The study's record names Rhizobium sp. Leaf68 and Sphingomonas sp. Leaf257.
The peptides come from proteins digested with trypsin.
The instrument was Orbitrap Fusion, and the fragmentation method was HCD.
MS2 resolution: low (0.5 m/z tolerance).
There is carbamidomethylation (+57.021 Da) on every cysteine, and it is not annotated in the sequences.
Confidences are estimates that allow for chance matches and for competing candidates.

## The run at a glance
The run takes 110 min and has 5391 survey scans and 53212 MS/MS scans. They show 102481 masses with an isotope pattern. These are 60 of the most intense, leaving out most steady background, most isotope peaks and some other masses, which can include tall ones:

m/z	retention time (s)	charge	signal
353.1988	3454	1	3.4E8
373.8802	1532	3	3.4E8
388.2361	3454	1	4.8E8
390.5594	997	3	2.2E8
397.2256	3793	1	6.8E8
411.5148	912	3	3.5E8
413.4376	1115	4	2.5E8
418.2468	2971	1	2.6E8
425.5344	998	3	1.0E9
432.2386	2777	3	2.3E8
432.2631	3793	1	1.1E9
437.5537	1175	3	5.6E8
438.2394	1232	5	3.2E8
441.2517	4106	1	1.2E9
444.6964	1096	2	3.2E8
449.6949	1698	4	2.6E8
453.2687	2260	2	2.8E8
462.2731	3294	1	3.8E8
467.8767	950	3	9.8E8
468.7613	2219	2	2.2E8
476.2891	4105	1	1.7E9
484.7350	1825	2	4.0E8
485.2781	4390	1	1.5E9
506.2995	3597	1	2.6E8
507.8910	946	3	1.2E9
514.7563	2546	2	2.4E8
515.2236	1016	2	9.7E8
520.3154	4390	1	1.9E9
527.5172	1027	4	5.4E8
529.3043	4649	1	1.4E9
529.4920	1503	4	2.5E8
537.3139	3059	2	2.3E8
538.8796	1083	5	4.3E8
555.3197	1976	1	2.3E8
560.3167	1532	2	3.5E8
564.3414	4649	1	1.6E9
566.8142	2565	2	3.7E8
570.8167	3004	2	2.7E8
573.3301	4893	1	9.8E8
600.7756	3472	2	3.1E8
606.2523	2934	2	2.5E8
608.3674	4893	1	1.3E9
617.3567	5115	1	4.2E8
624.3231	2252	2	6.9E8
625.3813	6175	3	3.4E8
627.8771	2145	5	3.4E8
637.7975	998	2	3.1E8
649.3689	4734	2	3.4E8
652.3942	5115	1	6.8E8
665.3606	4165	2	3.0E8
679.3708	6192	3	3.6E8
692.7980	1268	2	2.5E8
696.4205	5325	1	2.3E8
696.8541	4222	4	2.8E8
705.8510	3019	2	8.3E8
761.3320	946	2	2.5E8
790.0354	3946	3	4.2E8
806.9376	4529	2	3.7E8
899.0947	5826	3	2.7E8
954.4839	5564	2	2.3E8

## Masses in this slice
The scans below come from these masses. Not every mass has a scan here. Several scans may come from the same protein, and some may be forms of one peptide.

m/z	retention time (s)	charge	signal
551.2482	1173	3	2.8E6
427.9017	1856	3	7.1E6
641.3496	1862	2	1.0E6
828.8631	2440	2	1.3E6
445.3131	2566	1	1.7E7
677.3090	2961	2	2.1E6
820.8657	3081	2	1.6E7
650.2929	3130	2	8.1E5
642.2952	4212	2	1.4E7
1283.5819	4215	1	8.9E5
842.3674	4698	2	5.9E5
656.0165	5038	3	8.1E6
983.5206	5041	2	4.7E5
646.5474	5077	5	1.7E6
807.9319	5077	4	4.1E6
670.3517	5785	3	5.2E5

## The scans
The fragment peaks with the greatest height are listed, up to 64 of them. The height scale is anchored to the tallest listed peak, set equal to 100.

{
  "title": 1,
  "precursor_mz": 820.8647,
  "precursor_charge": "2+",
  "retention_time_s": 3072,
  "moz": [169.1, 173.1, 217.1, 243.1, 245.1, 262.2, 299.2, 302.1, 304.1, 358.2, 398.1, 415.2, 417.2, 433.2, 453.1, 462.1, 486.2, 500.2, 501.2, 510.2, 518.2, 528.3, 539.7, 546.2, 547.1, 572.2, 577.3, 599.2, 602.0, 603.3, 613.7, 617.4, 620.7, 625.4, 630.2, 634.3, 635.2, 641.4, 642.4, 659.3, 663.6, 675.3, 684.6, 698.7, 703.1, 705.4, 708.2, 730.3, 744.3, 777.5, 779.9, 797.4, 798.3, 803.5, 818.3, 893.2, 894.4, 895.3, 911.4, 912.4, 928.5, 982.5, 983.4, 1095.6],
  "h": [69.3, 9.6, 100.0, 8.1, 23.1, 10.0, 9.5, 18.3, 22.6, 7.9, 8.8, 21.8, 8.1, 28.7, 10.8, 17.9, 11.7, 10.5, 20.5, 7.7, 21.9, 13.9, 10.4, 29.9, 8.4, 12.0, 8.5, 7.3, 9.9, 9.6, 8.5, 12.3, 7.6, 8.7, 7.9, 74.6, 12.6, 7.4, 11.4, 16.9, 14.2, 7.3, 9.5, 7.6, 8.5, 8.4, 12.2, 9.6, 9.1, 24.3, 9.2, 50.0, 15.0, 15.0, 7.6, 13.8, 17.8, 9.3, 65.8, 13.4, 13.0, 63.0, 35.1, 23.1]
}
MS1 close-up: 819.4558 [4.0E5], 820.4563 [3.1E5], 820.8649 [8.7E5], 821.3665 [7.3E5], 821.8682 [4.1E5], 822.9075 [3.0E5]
Peak identities: [(462.1, "y4"), (577.3, "y5 +D"), (634.3, "y6 +G"), (797.4, "y7 +Y"), (911.4, "y8 +N"), (982.5, "y9 +A"), (1095.6, "y10 +L"), (698.7, "y13^2 +GDE"), (245.1, "b2 +IM"), (302.1, "b3 +G"), (417.2, "b4 +D"), (546.2, "b5 +E"), (659.3, "b6 +L"), (730.3, "b7 +A"), (894.4, "y8-17"), (528.3, "b5-18"), (641.4, "b6-18"), (217.1, "a2"), (518.2, "a5"), (547.1, "b5 M+1"), (635.2, "y6 M+1"), (798.3, "y7 M+1"), (895.3, "y8-17 M+1"), (912.4, "y8 M+1"), (983.4, "y9 M+1")]
Top hit: IMGDELANYGDRSEA
Probability: 99%

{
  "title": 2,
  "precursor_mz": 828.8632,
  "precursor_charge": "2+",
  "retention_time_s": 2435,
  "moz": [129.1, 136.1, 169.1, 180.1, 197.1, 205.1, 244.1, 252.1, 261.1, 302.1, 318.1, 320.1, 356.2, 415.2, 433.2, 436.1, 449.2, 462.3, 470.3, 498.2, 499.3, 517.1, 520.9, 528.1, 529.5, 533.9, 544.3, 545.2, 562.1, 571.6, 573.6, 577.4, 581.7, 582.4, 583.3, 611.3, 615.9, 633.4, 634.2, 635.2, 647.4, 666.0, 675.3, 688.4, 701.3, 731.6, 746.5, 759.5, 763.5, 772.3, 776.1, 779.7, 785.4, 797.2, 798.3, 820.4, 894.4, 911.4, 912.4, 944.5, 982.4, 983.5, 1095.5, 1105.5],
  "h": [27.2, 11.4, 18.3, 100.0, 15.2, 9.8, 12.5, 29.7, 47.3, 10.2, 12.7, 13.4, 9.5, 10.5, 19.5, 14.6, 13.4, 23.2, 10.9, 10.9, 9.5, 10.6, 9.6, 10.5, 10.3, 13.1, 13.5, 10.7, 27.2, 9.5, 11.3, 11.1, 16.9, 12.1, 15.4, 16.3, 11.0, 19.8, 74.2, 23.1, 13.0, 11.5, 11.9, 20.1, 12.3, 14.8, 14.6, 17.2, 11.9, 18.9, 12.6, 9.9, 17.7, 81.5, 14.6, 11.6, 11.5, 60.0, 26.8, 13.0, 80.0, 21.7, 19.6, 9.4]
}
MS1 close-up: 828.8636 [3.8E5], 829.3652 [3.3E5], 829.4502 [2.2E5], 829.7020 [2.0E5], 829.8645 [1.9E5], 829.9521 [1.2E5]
Relative to scan 1, the neutral mass is about 16.00 Da heavier. The peaks in common include scan 1's y4, y5, y6, y7, y8, y9 and y10. Moved by the same mass: that scan's b2 to 261.1, b3 to 318.1, b4 to 433.2, b5 to 562.1, b6 to 675.3.
Peak identities: [(462.3, "y4"), (577.4, "y5 +D"), (634.2, "y6 +G"), (797.2, "y7 +Y"), (911.4, "y8 +N"), (982.4, "y9 +A"), (1095.5, "y10 +L"), (772.3, "y14^2"), (261.1, "b2 +IM(+15.99)"), (318.1, "b3 +G"), (433.2, "b4 +D"), (562.1, "b5 +E"), (675.3, "b6 +L"), (746.5, "b7 +A"), (415.2, "b4-18"), (544.3, "b5-18"), (647.4, "a6"), (136.1, "imm Y"), (635.2, "y6 M+1"), (798.3, "y7 M+1"), (912.4, "y8 M+1"), (983.5, "y9 M+1")]
Top hit: IM(+15.99)GDELANYGDRSEA
Probability: 99%

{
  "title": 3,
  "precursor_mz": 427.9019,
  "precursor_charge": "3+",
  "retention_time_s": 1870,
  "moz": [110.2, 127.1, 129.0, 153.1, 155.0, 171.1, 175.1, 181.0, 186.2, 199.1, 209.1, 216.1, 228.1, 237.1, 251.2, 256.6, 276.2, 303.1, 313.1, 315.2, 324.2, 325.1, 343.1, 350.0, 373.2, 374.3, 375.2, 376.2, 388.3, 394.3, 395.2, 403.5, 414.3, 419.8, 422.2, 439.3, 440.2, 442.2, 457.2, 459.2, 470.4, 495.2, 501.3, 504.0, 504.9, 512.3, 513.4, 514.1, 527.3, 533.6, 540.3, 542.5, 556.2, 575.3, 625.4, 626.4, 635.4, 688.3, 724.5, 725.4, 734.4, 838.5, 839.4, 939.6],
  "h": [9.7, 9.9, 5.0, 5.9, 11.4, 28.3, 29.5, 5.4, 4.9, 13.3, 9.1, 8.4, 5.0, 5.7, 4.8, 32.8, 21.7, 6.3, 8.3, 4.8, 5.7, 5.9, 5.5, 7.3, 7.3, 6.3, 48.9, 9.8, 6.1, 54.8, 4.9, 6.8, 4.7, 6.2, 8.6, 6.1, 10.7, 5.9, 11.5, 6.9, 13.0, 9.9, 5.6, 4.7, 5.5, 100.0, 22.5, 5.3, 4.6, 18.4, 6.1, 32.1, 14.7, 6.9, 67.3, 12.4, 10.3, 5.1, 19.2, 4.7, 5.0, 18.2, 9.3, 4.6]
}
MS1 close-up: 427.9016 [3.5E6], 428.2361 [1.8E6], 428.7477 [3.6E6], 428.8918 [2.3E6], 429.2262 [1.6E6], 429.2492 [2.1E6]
Peak identities: [(175.1, "y1 +R"), (276.2, "y2 +T"), (375.2, "y3 +V"), (512.3, "y4 +H"), (256.6, "y4^2"), (625.4, "y5 +L"), (724.5, "y6 +V"), (838.5, "y7 +N"), (419.8, "y7^2"), (939.6, "y8 +T"), (470.4, "y8^2"), (542.5, "y10^2 +GS"), (394.3, "y11^3 +P"), (199.1, "b2 +TP"), (343.1, "b4 +GS"), (504.0, "b10^2"), (181.0, "b2-18"), (325.1, "b4-18"), (540.3, "b6-18"), (171.1, "a2"), (228.1, "a3"), (315.2, "a4"), (422.2, "precursor-18^3"), (110.2, "imm H"), (376.2, "y3 M+1"), (513.4, "y4 M+1"), (626.4, "y5 M+1"), (725.4, "y6 M+1"), (839.4, "y7 M+1")]
Top hit: TPGSTNVLHVTR
Probability: 99%

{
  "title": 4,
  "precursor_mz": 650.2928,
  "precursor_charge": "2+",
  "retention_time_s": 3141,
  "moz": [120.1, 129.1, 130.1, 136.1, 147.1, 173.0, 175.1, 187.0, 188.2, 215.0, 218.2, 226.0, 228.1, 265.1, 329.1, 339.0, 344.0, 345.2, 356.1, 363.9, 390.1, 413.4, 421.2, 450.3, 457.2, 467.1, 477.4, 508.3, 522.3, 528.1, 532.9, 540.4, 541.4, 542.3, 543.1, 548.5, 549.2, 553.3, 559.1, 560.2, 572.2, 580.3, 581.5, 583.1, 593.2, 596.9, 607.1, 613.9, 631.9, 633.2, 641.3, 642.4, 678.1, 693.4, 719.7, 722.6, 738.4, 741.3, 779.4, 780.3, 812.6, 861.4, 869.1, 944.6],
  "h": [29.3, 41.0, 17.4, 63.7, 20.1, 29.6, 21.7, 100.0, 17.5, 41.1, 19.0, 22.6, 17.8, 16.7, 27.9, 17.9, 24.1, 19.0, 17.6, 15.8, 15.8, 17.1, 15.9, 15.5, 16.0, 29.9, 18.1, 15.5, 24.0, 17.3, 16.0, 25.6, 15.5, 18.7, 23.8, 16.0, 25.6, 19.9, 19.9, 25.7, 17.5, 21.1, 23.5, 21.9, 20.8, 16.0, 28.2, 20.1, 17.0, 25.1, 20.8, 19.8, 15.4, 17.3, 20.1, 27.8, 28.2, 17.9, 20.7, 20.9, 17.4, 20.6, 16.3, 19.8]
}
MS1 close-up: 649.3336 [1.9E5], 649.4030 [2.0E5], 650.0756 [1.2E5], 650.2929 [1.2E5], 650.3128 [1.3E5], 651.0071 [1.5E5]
Peak identities: [(147.1, "y1 +K"), (218.2, "y2 +A"), (593.2, "y5 +EM(+15.99)V"), (215.0, "b2 +DV"), (344.0, "b3 +E"), (129.1, "y1-18"), (560.2, "b5-18"), (187.0, "a2"), (641.3, "precursor-18^2"), (120.1, "imm F")]
Top hit: DVESFEEM(+15.99)VAK
Probability: 99%

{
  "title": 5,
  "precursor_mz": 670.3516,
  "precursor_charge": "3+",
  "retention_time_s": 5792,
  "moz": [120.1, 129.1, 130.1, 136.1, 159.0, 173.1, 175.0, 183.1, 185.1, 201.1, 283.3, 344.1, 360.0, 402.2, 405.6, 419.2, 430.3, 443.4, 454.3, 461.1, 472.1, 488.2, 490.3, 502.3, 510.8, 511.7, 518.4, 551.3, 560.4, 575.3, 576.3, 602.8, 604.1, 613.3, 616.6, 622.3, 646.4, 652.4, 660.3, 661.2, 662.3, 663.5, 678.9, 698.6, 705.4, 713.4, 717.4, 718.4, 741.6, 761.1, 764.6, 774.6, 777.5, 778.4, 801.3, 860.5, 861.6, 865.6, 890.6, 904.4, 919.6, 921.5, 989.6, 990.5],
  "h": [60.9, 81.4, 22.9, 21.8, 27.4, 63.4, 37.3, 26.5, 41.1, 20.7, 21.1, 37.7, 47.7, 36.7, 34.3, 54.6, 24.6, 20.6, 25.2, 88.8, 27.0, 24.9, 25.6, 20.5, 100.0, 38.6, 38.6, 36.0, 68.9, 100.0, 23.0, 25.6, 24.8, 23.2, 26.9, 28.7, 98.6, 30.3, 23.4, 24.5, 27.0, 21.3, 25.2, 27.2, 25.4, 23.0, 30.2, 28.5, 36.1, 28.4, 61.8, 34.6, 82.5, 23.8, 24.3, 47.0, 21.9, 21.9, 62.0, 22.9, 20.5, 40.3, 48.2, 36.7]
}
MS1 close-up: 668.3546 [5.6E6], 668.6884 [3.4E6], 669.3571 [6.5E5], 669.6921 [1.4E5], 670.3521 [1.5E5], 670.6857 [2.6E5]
Peak identities: [(175.0, "y1 +R"), (419.2, "y3 +PF"), (518.4, "y4 +V"), (575.3, "y5 +G"), (646.4, "y6 +A"), (777.5, "y7 +M"), (890.6, "y8 +L"), (989.6, "y9 +V"), (551.3, "b5"), (622.3, "b6 +A"), (921.5, "b9 +GNQ"), (461.1, "b9^2"), (510.8, "b10^2 +V"), (560.4, "b11^2 +V"), (904.4, "b9-17"), (120.1, "imm F"), (576.3, "y5 M+1"), (778.4, "y7 M+1"), (990.5, "y9 M+1")]
Top hit: (+43.01)-HGIAEAGNQVVLMAGVPFR
Probability: 35%

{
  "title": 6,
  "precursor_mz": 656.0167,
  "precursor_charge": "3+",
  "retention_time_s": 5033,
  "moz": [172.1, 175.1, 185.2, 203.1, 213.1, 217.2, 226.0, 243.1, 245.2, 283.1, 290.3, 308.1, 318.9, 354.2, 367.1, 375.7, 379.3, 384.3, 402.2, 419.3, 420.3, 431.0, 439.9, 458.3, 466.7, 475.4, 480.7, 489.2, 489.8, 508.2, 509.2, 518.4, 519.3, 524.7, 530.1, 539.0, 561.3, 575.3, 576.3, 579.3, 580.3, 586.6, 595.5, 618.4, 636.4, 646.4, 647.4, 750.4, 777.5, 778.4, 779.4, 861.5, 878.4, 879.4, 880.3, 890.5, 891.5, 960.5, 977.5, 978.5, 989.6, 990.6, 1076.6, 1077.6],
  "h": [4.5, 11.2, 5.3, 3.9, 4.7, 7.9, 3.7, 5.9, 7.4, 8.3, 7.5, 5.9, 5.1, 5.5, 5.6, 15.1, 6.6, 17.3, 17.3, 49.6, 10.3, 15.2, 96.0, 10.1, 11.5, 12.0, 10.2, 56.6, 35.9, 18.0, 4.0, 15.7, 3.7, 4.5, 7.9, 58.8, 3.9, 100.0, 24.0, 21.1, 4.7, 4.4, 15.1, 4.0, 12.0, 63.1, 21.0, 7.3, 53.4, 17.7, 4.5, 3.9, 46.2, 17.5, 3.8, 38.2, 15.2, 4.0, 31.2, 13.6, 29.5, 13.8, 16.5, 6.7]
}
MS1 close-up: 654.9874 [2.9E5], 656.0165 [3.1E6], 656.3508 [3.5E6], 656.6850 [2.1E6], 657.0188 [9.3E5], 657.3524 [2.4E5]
Peak identities: [(175.1, "y1 +R"), (419.3, "y3 +PF"), (518.4, "y4 +V"), (575.3, "y5 +G"), (646.4, "y6 +A"), (777.5, "y7 +M"), (890.5, "y8 +L"), (989.6, "y9 +V"), (308.1, "b3 +HGI"), (379.3, "b4 +A"), (508.2, "b5 +E"), (579.3, "b6 +A"), (636.4, "b7 +G"), (318.9, "b7^2"), (750.4, "b8 +N"), (375.7, "b8^2"), (878.4, "b9 +Q"), (439.9, "b9^2"), (977.5, "b10 +V"), (489.2, "b10^2"), (1076.6, "b11 +V"), (539.0, "b11^2"), (595.5, "b12^2 +L"), (402.2, "y3-17"), (561.3, "b6-18"), (618.4, "b7-18"), (420.3, "y3 M+1"), (509.2, "b5 M+1"), (519.3, "y4 M+1"), (576.3, "y5 M+1"), (580.3, "b6 M+1"), (647.4, "y6 M+1"), (778.4, "y7 M+1"), (879.4, "b9 M+1"), (891.5, "y8 M+1"), (978.5, "b10 M+1"), (990.6, "y9 M+1"), (1077.6, "b11 M+1")]
Top hit: HGIAEAGNQVVLMAGVPFR
Probability: 99%

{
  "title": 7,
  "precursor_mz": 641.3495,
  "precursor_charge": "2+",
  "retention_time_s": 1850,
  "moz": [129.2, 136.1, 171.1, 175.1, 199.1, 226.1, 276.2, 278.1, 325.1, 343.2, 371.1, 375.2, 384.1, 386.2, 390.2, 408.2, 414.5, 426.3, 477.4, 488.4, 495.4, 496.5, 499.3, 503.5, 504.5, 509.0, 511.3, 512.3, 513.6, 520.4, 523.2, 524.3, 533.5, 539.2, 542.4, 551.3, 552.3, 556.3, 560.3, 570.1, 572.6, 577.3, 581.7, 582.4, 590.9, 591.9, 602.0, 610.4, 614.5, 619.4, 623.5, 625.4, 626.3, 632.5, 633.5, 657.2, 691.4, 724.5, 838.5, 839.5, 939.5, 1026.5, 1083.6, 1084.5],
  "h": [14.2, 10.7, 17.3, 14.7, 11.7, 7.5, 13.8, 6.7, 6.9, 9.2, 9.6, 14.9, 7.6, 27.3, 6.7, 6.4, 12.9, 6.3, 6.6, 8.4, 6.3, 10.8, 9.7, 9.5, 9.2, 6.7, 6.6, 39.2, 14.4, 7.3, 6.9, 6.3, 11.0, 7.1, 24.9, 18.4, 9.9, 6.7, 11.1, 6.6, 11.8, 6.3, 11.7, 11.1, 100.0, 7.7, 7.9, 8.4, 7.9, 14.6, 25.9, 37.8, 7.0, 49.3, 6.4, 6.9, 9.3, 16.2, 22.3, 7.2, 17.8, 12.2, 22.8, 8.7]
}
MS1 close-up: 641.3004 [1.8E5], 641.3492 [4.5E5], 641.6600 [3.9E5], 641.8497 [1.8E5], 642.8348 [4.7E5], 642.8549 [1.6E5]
The same neutral mass as scan 3, in a different charge state and at about the same time. Recurring here: that scan's y2, y3, y4, y5, y6, y7, y8 and y10^2.
Peak identities: [(175.1, "y1 +R"), (276.2, "y2 +T"), (375.2, "y3 +V"), (512.3, "y4 +H"), (625.4, "y5 +L"), (724.5, "y6 +V"), (838.5, "y7 +N"), (939.5, "y8 +T"), (1026.5, "y9 +S"), (1083.6, "y10 +G"), (542.4, "y10^2"), (590.9, "y11^2 +P"), (199.1, "b2 +TP"), (343.2, "b4 +GS"), (533.5, "y10-18^2"), (325.1, "b4-18"), (426.3, "b5-18"), (171.1, "a2"), (632.5, "precursor-18^2"), (626.3, "y5 M+1"), (839.5, "y7 M+1"), (1084.5, "y10 M+1")]
Top hit: TPGSTNVLHVTR
Probability: 99%

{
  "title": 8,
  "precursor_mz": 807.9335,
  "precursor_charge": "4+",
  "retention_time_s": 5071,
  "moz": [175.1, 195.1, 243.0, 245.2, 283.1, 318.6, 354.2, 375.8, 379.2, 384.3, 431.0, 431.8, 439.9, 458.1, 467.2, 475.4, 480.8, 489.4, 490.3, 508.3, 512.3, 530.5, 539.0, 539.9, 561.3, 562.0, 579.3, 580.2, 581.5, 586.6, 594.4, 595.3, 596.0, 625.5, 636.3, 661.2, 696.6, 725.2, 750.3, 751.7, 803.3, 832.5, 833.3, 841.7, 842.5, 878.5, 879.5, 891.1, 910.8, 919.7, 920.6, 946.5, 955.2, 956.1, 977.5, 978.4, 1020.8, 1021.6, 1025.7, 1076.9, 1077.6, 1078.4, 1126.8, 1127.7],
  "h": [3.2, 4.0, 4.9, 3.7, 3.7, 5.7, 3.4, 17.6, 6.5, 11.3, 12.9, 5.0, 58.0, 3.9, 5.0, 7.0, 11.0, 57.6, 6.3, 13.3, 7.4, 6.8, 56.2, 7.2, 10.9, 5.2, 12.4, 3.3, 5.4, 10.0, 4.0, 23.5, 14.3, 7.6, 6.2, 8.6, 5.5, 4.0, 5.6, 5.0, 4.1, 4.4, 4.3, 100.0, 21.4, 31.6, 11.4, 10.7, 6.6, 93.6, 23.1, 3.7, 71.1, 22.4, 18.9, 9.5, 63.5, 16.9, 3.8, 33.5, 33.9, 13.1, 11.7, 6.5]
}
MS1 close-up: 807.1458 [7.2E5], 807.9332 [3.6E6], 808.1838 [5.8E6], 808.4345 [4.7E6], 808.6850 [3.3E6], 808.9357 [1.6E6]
Against scan 6, this peptide measures about 1262.68 Da heavier. The peaks in common include that scan's b8^2, b9, b9^2, b10, b10^2, b11^2, b12^2 and y1.
Peak identities: [(175.1, "y1 +R"), (512.3, "y4 +HVT"), (625.5, "y5 +L"), (841.7, "y15^2"), (891.1, "y16^2 +V"), (919.7, "y17^2 +G"), (955.2, "y18^2 +A"), (1020.8, "y19^2 +M"), (1076.9, "y20^2 +L"), (1126.8, "y21^2 +V"), (195.1, "b2 +HG"), (379.2, "b4 +IA"), (508.3, "b5 +E"), (579.3, "b6 +A"), (636.3, "b7 +G"), (750.3, "b8 +N"), (375.8, "b8^2"), (878.5, "b9 +Q"), (439.9, "b9^2"), (977.5, "b10 +V"), (489.4, "b10^2"), (539.0, "b11^2 +V"), (595.3, "b12^2 +L"), (661.2, "b13^2 +M"), (696.6, "b14^2 +A"), (832.5, "y15-18^2"), (561.3, "b6-18"), (580.2, "b6 M+1"), (879.5, "b9 M+1"), (978.4, "b10 M+1")]
Top hit: HGIAEAGNQVVLMAGVPFRTPGSTNVLHVTR
Probability: 99%

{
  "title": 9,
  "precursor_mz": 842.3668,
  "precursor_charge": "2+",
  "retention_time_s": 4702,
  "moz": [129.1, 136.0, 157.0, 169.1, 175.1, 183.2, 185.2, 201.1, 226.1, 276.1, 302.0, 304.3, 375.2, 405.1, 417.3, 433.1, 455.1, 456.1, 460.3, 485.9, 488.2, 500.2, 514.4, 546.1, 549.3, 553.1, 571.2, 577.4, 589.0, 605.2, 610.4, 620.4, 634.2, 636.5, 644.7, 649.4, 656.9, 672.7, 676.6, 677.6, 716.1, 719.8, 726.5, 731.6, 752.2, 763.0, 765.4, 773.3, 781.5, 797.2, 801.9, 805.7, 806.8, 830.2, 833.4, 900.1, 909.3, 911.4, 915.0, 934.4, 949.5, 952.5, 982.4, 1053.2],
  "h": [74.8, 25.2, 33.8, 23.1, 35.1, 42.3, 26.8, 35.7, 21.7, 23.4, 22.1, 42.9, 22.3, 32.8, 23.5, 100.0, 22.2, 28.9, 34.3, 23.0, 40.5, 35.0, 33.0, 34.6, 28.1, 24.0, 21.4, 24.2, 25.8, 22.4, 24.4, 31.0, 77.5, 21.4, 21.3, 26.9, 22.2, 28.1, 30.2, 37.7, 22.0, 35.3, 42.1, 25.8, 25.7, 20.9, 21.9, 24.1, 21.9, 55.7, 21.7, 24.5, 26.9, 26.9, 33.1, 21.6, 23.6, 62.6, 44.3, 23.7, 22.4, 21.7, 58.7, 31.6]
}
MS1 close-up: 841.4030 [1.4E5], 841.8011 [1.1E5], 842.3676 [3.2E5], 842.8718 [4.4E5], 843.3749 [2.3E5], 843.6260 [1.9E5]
Compared with scan 1, the neutral mass is about 43.00 Da heavier. The peaks in common include scan 1's y5, y6, y7, y8 and y9. Shifted by that mass: that scan's b4 to 460.3, b5 to 589.0, b7 to 773.3.
Peak identities: [(577.4, "y5"), (634.2, "y6 +G"), (797.2, "y7 +Y"), (911.4, "y8 +N"), (456.1, "y8^2"), (982.4, "y9 +A"), (157.0, "b1 +(+43.01)-I"), (460.3, "b4 +MGD"), (589.0, "b5 +E"), (773.3, "b7 +LA"), (571.2, "b5-18"), (129.1, "a1"), (833.4, "precursor-18^2"), (136.0, "imm Y")]
Top hit: (+43.01)-IMGDELANYGDRSEA
Probability: 70%

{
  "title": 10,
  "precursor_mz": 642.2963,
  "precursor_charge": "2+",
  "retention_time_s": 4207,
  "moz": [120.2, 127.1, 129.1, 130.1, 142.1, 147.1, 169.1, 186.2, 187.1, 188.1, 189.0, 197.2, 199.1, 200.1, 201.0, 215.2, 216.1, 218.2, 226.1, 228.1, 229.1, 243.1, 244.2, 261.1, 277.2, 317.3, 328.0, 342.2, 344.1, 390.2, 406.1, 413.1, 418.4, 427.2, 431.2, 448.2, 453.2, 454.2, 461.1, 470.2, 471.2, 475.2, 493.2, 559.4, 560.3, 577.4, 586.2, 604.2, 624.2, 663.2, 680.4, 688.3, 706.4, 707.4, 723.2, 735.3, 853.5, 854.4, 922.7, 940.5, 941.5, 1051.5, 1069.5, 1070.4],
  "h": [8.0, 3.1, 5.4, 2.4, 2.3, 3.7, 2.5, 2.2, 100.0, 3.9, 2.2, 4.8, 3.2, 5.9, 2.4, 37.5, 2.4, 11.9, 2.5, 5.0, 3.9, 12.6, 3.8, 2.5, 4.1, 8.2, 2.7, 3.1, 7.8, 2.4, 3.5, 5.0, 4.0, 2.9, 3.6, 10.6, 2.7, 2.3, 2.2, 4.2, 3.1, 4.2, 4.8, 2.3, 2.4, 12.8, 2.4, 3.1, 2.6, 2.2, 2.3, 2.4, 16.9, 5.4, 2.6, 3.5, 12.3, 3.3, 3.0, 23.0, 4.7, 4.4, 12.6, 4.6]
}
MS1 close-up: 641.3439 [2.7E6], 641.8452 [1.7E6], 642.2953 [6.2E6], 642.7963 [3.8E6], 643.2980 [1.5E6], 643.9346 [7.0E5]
Against scan 4, this peptide measures about 15.99 Da lighter. Shared peaks include that scan's b2, b3, y1 and y2. Moved by the same mass: that scan's y5 to 577.4.
Peak identities: [(147.1, "y1 +K"), (218.2, "y2 +A"), (317.3, "y3 +V"), (448.2, "y4 +M"), (577.4, "y5 +E"), (706.4, "y6 +E"), (853.5, "y7 +F"), (427.2, "y7^2"), (940.5, "y8 +S"), (1069.5, "y9 +E"), (215.2, "b2 +DV"), (344.1, "b3 +E"), (431.2, "b4 +S"), (707.4, "b6 +FE"), (129.1, "y1-18"), (559.4, "y5-18"), (688.3, "y6-18"), (1051.5, "y9-18"), (197.2, "b2-18"), (413.1, "b4-18"), (187.1, "a2"), (120.2, "imm F"), (854.4, "y7 M+1"), (941.5, "y8 M+1"), (1070.4, "y9 M+1")]
Top hit: DVESFEEMVAK
Probability: 99%

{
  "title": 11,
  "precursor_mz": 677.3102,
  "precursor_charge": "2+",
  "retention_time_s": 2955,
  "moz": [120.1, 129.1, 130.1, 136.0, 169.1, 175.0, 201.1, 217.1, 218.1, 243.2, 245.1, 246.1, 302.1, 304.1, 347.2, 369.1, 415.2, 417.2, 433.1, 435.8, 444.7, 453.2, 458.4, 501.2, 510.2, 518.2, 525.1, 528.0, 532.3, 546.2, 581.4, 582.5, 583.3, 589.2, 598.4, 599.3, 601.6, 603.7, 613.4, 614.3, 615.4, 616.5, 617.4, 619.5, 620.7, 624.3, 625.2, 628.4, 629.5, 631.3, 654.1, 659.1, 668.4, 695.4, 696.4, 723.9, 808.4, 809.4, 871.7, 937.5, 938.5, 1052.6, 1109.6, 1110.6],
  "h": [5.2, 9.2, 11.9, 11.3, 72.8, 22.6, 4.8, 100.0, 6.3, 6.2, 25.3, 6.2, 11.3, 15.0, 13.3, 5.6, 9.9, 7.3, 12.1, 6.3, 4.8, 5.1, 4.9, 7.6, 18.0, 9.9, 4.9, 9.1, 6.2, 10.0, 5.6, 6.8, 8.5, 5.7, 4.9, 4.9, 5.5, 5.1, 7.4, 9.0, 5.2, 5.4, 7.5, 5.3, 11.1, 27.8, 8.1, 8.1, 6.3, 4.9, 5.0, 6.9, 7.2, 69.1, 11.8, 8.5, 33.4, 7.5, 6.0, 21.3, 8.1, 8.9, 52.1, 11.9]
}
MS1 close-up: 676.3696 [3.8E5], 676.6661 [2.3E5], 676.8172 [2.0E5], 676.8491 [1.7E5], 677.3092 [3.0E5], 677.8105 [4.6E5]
Against scan 1, the neutral mass is about 287.11 Da lighter. Shared peaks include scan 1's b2, b3, b4 and b5. Moved by the same mass: scan 1's y4 to 175.0 (y1 here), y6 to 347.2 (y3 here), y7 to 510.2 (y4 here), y8 to 624.3 (y5 here), y9 to 695.4 (y6 here).
Peak identities: [(175.0, "y1 +R"), (347.2, "y3 +GD"), (510.2, "y4 +Y"), (624.3, "y5 +N"), (695.4, "y6 +A"), (808.4, "y7 +L"), (937.5, "y8 +E"), (1052.6, "y9 +D"), (1109.6, "y10 +G"), (245.1, "b2 +IM"), (302.1, "b3 +G"), (417.2, "b4 +D"), (546.2, "b5 +E"), (217.1, "a2"), (518.2, "a5"), (631.3, "a6"), (668.4, "precursor-18^2"), (136.0, "imm Y"), (625.2, "y5 M+1"), (696.4, "y6 M+1"), (809.4, "y7 M+1"), (938.5, "y8 M+1"), (1110.6, "y10 M+1")]
Top hit: IMGDELANYGDR
Probability: 99%

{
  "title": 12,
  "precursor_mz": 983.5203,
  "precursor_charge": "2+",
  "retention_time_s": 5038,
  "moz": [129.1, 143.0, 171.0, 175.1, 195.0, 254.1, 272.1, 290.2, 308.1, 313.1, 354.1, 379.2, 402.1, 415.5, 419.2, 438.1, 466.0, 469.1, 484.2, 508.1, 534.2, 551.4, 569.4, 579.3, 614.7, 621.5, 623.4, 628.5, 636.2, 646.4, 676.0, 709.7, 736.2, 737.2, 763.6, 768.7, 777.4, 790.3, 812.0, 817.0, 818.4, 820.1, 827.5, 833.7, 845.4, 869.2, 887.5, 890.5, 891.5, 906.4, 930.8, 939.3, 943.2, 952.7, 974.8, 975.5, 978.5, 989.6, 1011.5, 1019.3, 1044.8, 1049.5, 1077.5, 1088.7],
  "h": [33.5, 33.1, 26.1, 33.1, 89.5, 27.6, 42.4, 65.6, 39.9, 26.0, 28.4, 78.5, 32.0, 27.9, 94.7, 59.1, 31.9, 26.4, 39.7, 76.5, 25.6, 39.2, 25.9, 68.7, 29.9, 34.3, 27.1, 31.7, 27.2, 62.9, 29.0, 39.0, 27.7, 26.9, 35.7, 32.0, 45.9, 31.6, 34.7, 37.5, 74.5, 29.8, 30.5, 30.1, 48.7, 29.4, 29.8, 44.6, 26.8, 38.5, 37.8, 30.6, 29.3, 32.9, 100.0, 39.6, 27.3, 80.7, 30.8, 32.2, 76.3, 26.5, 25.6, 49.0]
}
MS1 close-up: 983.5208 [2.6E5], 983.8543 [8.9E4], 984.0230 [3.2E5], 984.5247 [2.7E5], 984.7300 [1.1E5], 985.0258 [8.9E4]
The same neutral mass as scan 6, in a different charge state and at about the same time. Shared peaks include that scan's b6, b7, y1, y3, y6, y7, y8 and y9.
Peak identities: [(175.1, "y1 +R"), (419.2, "y3 +PF"), (646.4, "y6 +AGV"), (777.4, "y7 +M"), (890.5, "y8 +L"), (989.6, "y9 +V"), (1088.7, "y10 +V"), (195.0, "b2 +HG"), (308.1, "b3 +I"), (379.2, "b4 +A"), (508.1, "b5 +E"), (579.3, "b6 +A"), (636.2, "b7 +G"), (290.2, "b3-18"), (974.8, "precursor-18^2"), (891.5, "y8 M+1")]
Top hit: HGIAEAGNQVVLMAGVPFR
Probability: 99%

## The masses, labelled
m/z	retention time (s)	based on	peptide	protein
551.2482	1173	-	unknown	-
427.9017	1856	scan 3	TPGSTNVLHVTR	pyk
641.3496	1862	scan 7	TPGSTNVLHVTR	pyk
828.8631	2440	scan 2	IM(+15.99)GDELANYGDRSEA	pyk
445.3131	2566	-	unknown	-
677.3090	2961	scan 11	IMGDELANYGDR	pyk
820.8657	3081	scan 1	IMGDELANYGDRSEA	pyk
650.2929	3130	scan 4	DVESFEEM(+15.99)VAK	pyk
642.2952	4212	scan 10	DVESFEEMVAK	pyk
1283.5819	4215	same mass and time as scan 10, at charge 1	DVESFEEMVAK	pyk
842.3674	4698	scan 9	(+43.01)-IMGDELANYGDRSEA (uncertain)	pyk, if the peptide is right
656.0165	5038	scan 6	HGIAEAGNQVVLMAGVPFR	pyk
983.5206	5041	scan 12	HGIAEAGNQVVLMAGVPFR	pyk
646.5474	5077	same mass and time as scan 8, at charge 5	HGIAEAGNQVVLMAGVPFRTPGSTNVLHVTR	pyk
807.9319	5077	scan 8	HGIAEAGNQVVLMAGVPFRTPGSTNVLHVTR	pyk
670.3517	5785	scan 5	(+43.01)-HGIAEAGNQVVLMAGVPFR (only a guess)	pyk, if the peptide is right

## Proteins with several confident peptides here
- Scans 1, 2, 3, 4, 6, 7, 8, 10, 11 and 12: 6 peptides of Pyruvate kinase (pyk, A0A7Y7QX48, Sphingomonas sanguinis). These scans cover residues 426-436 and 444-489 of its 489 residues. Scans 5 and 9 may belong here too.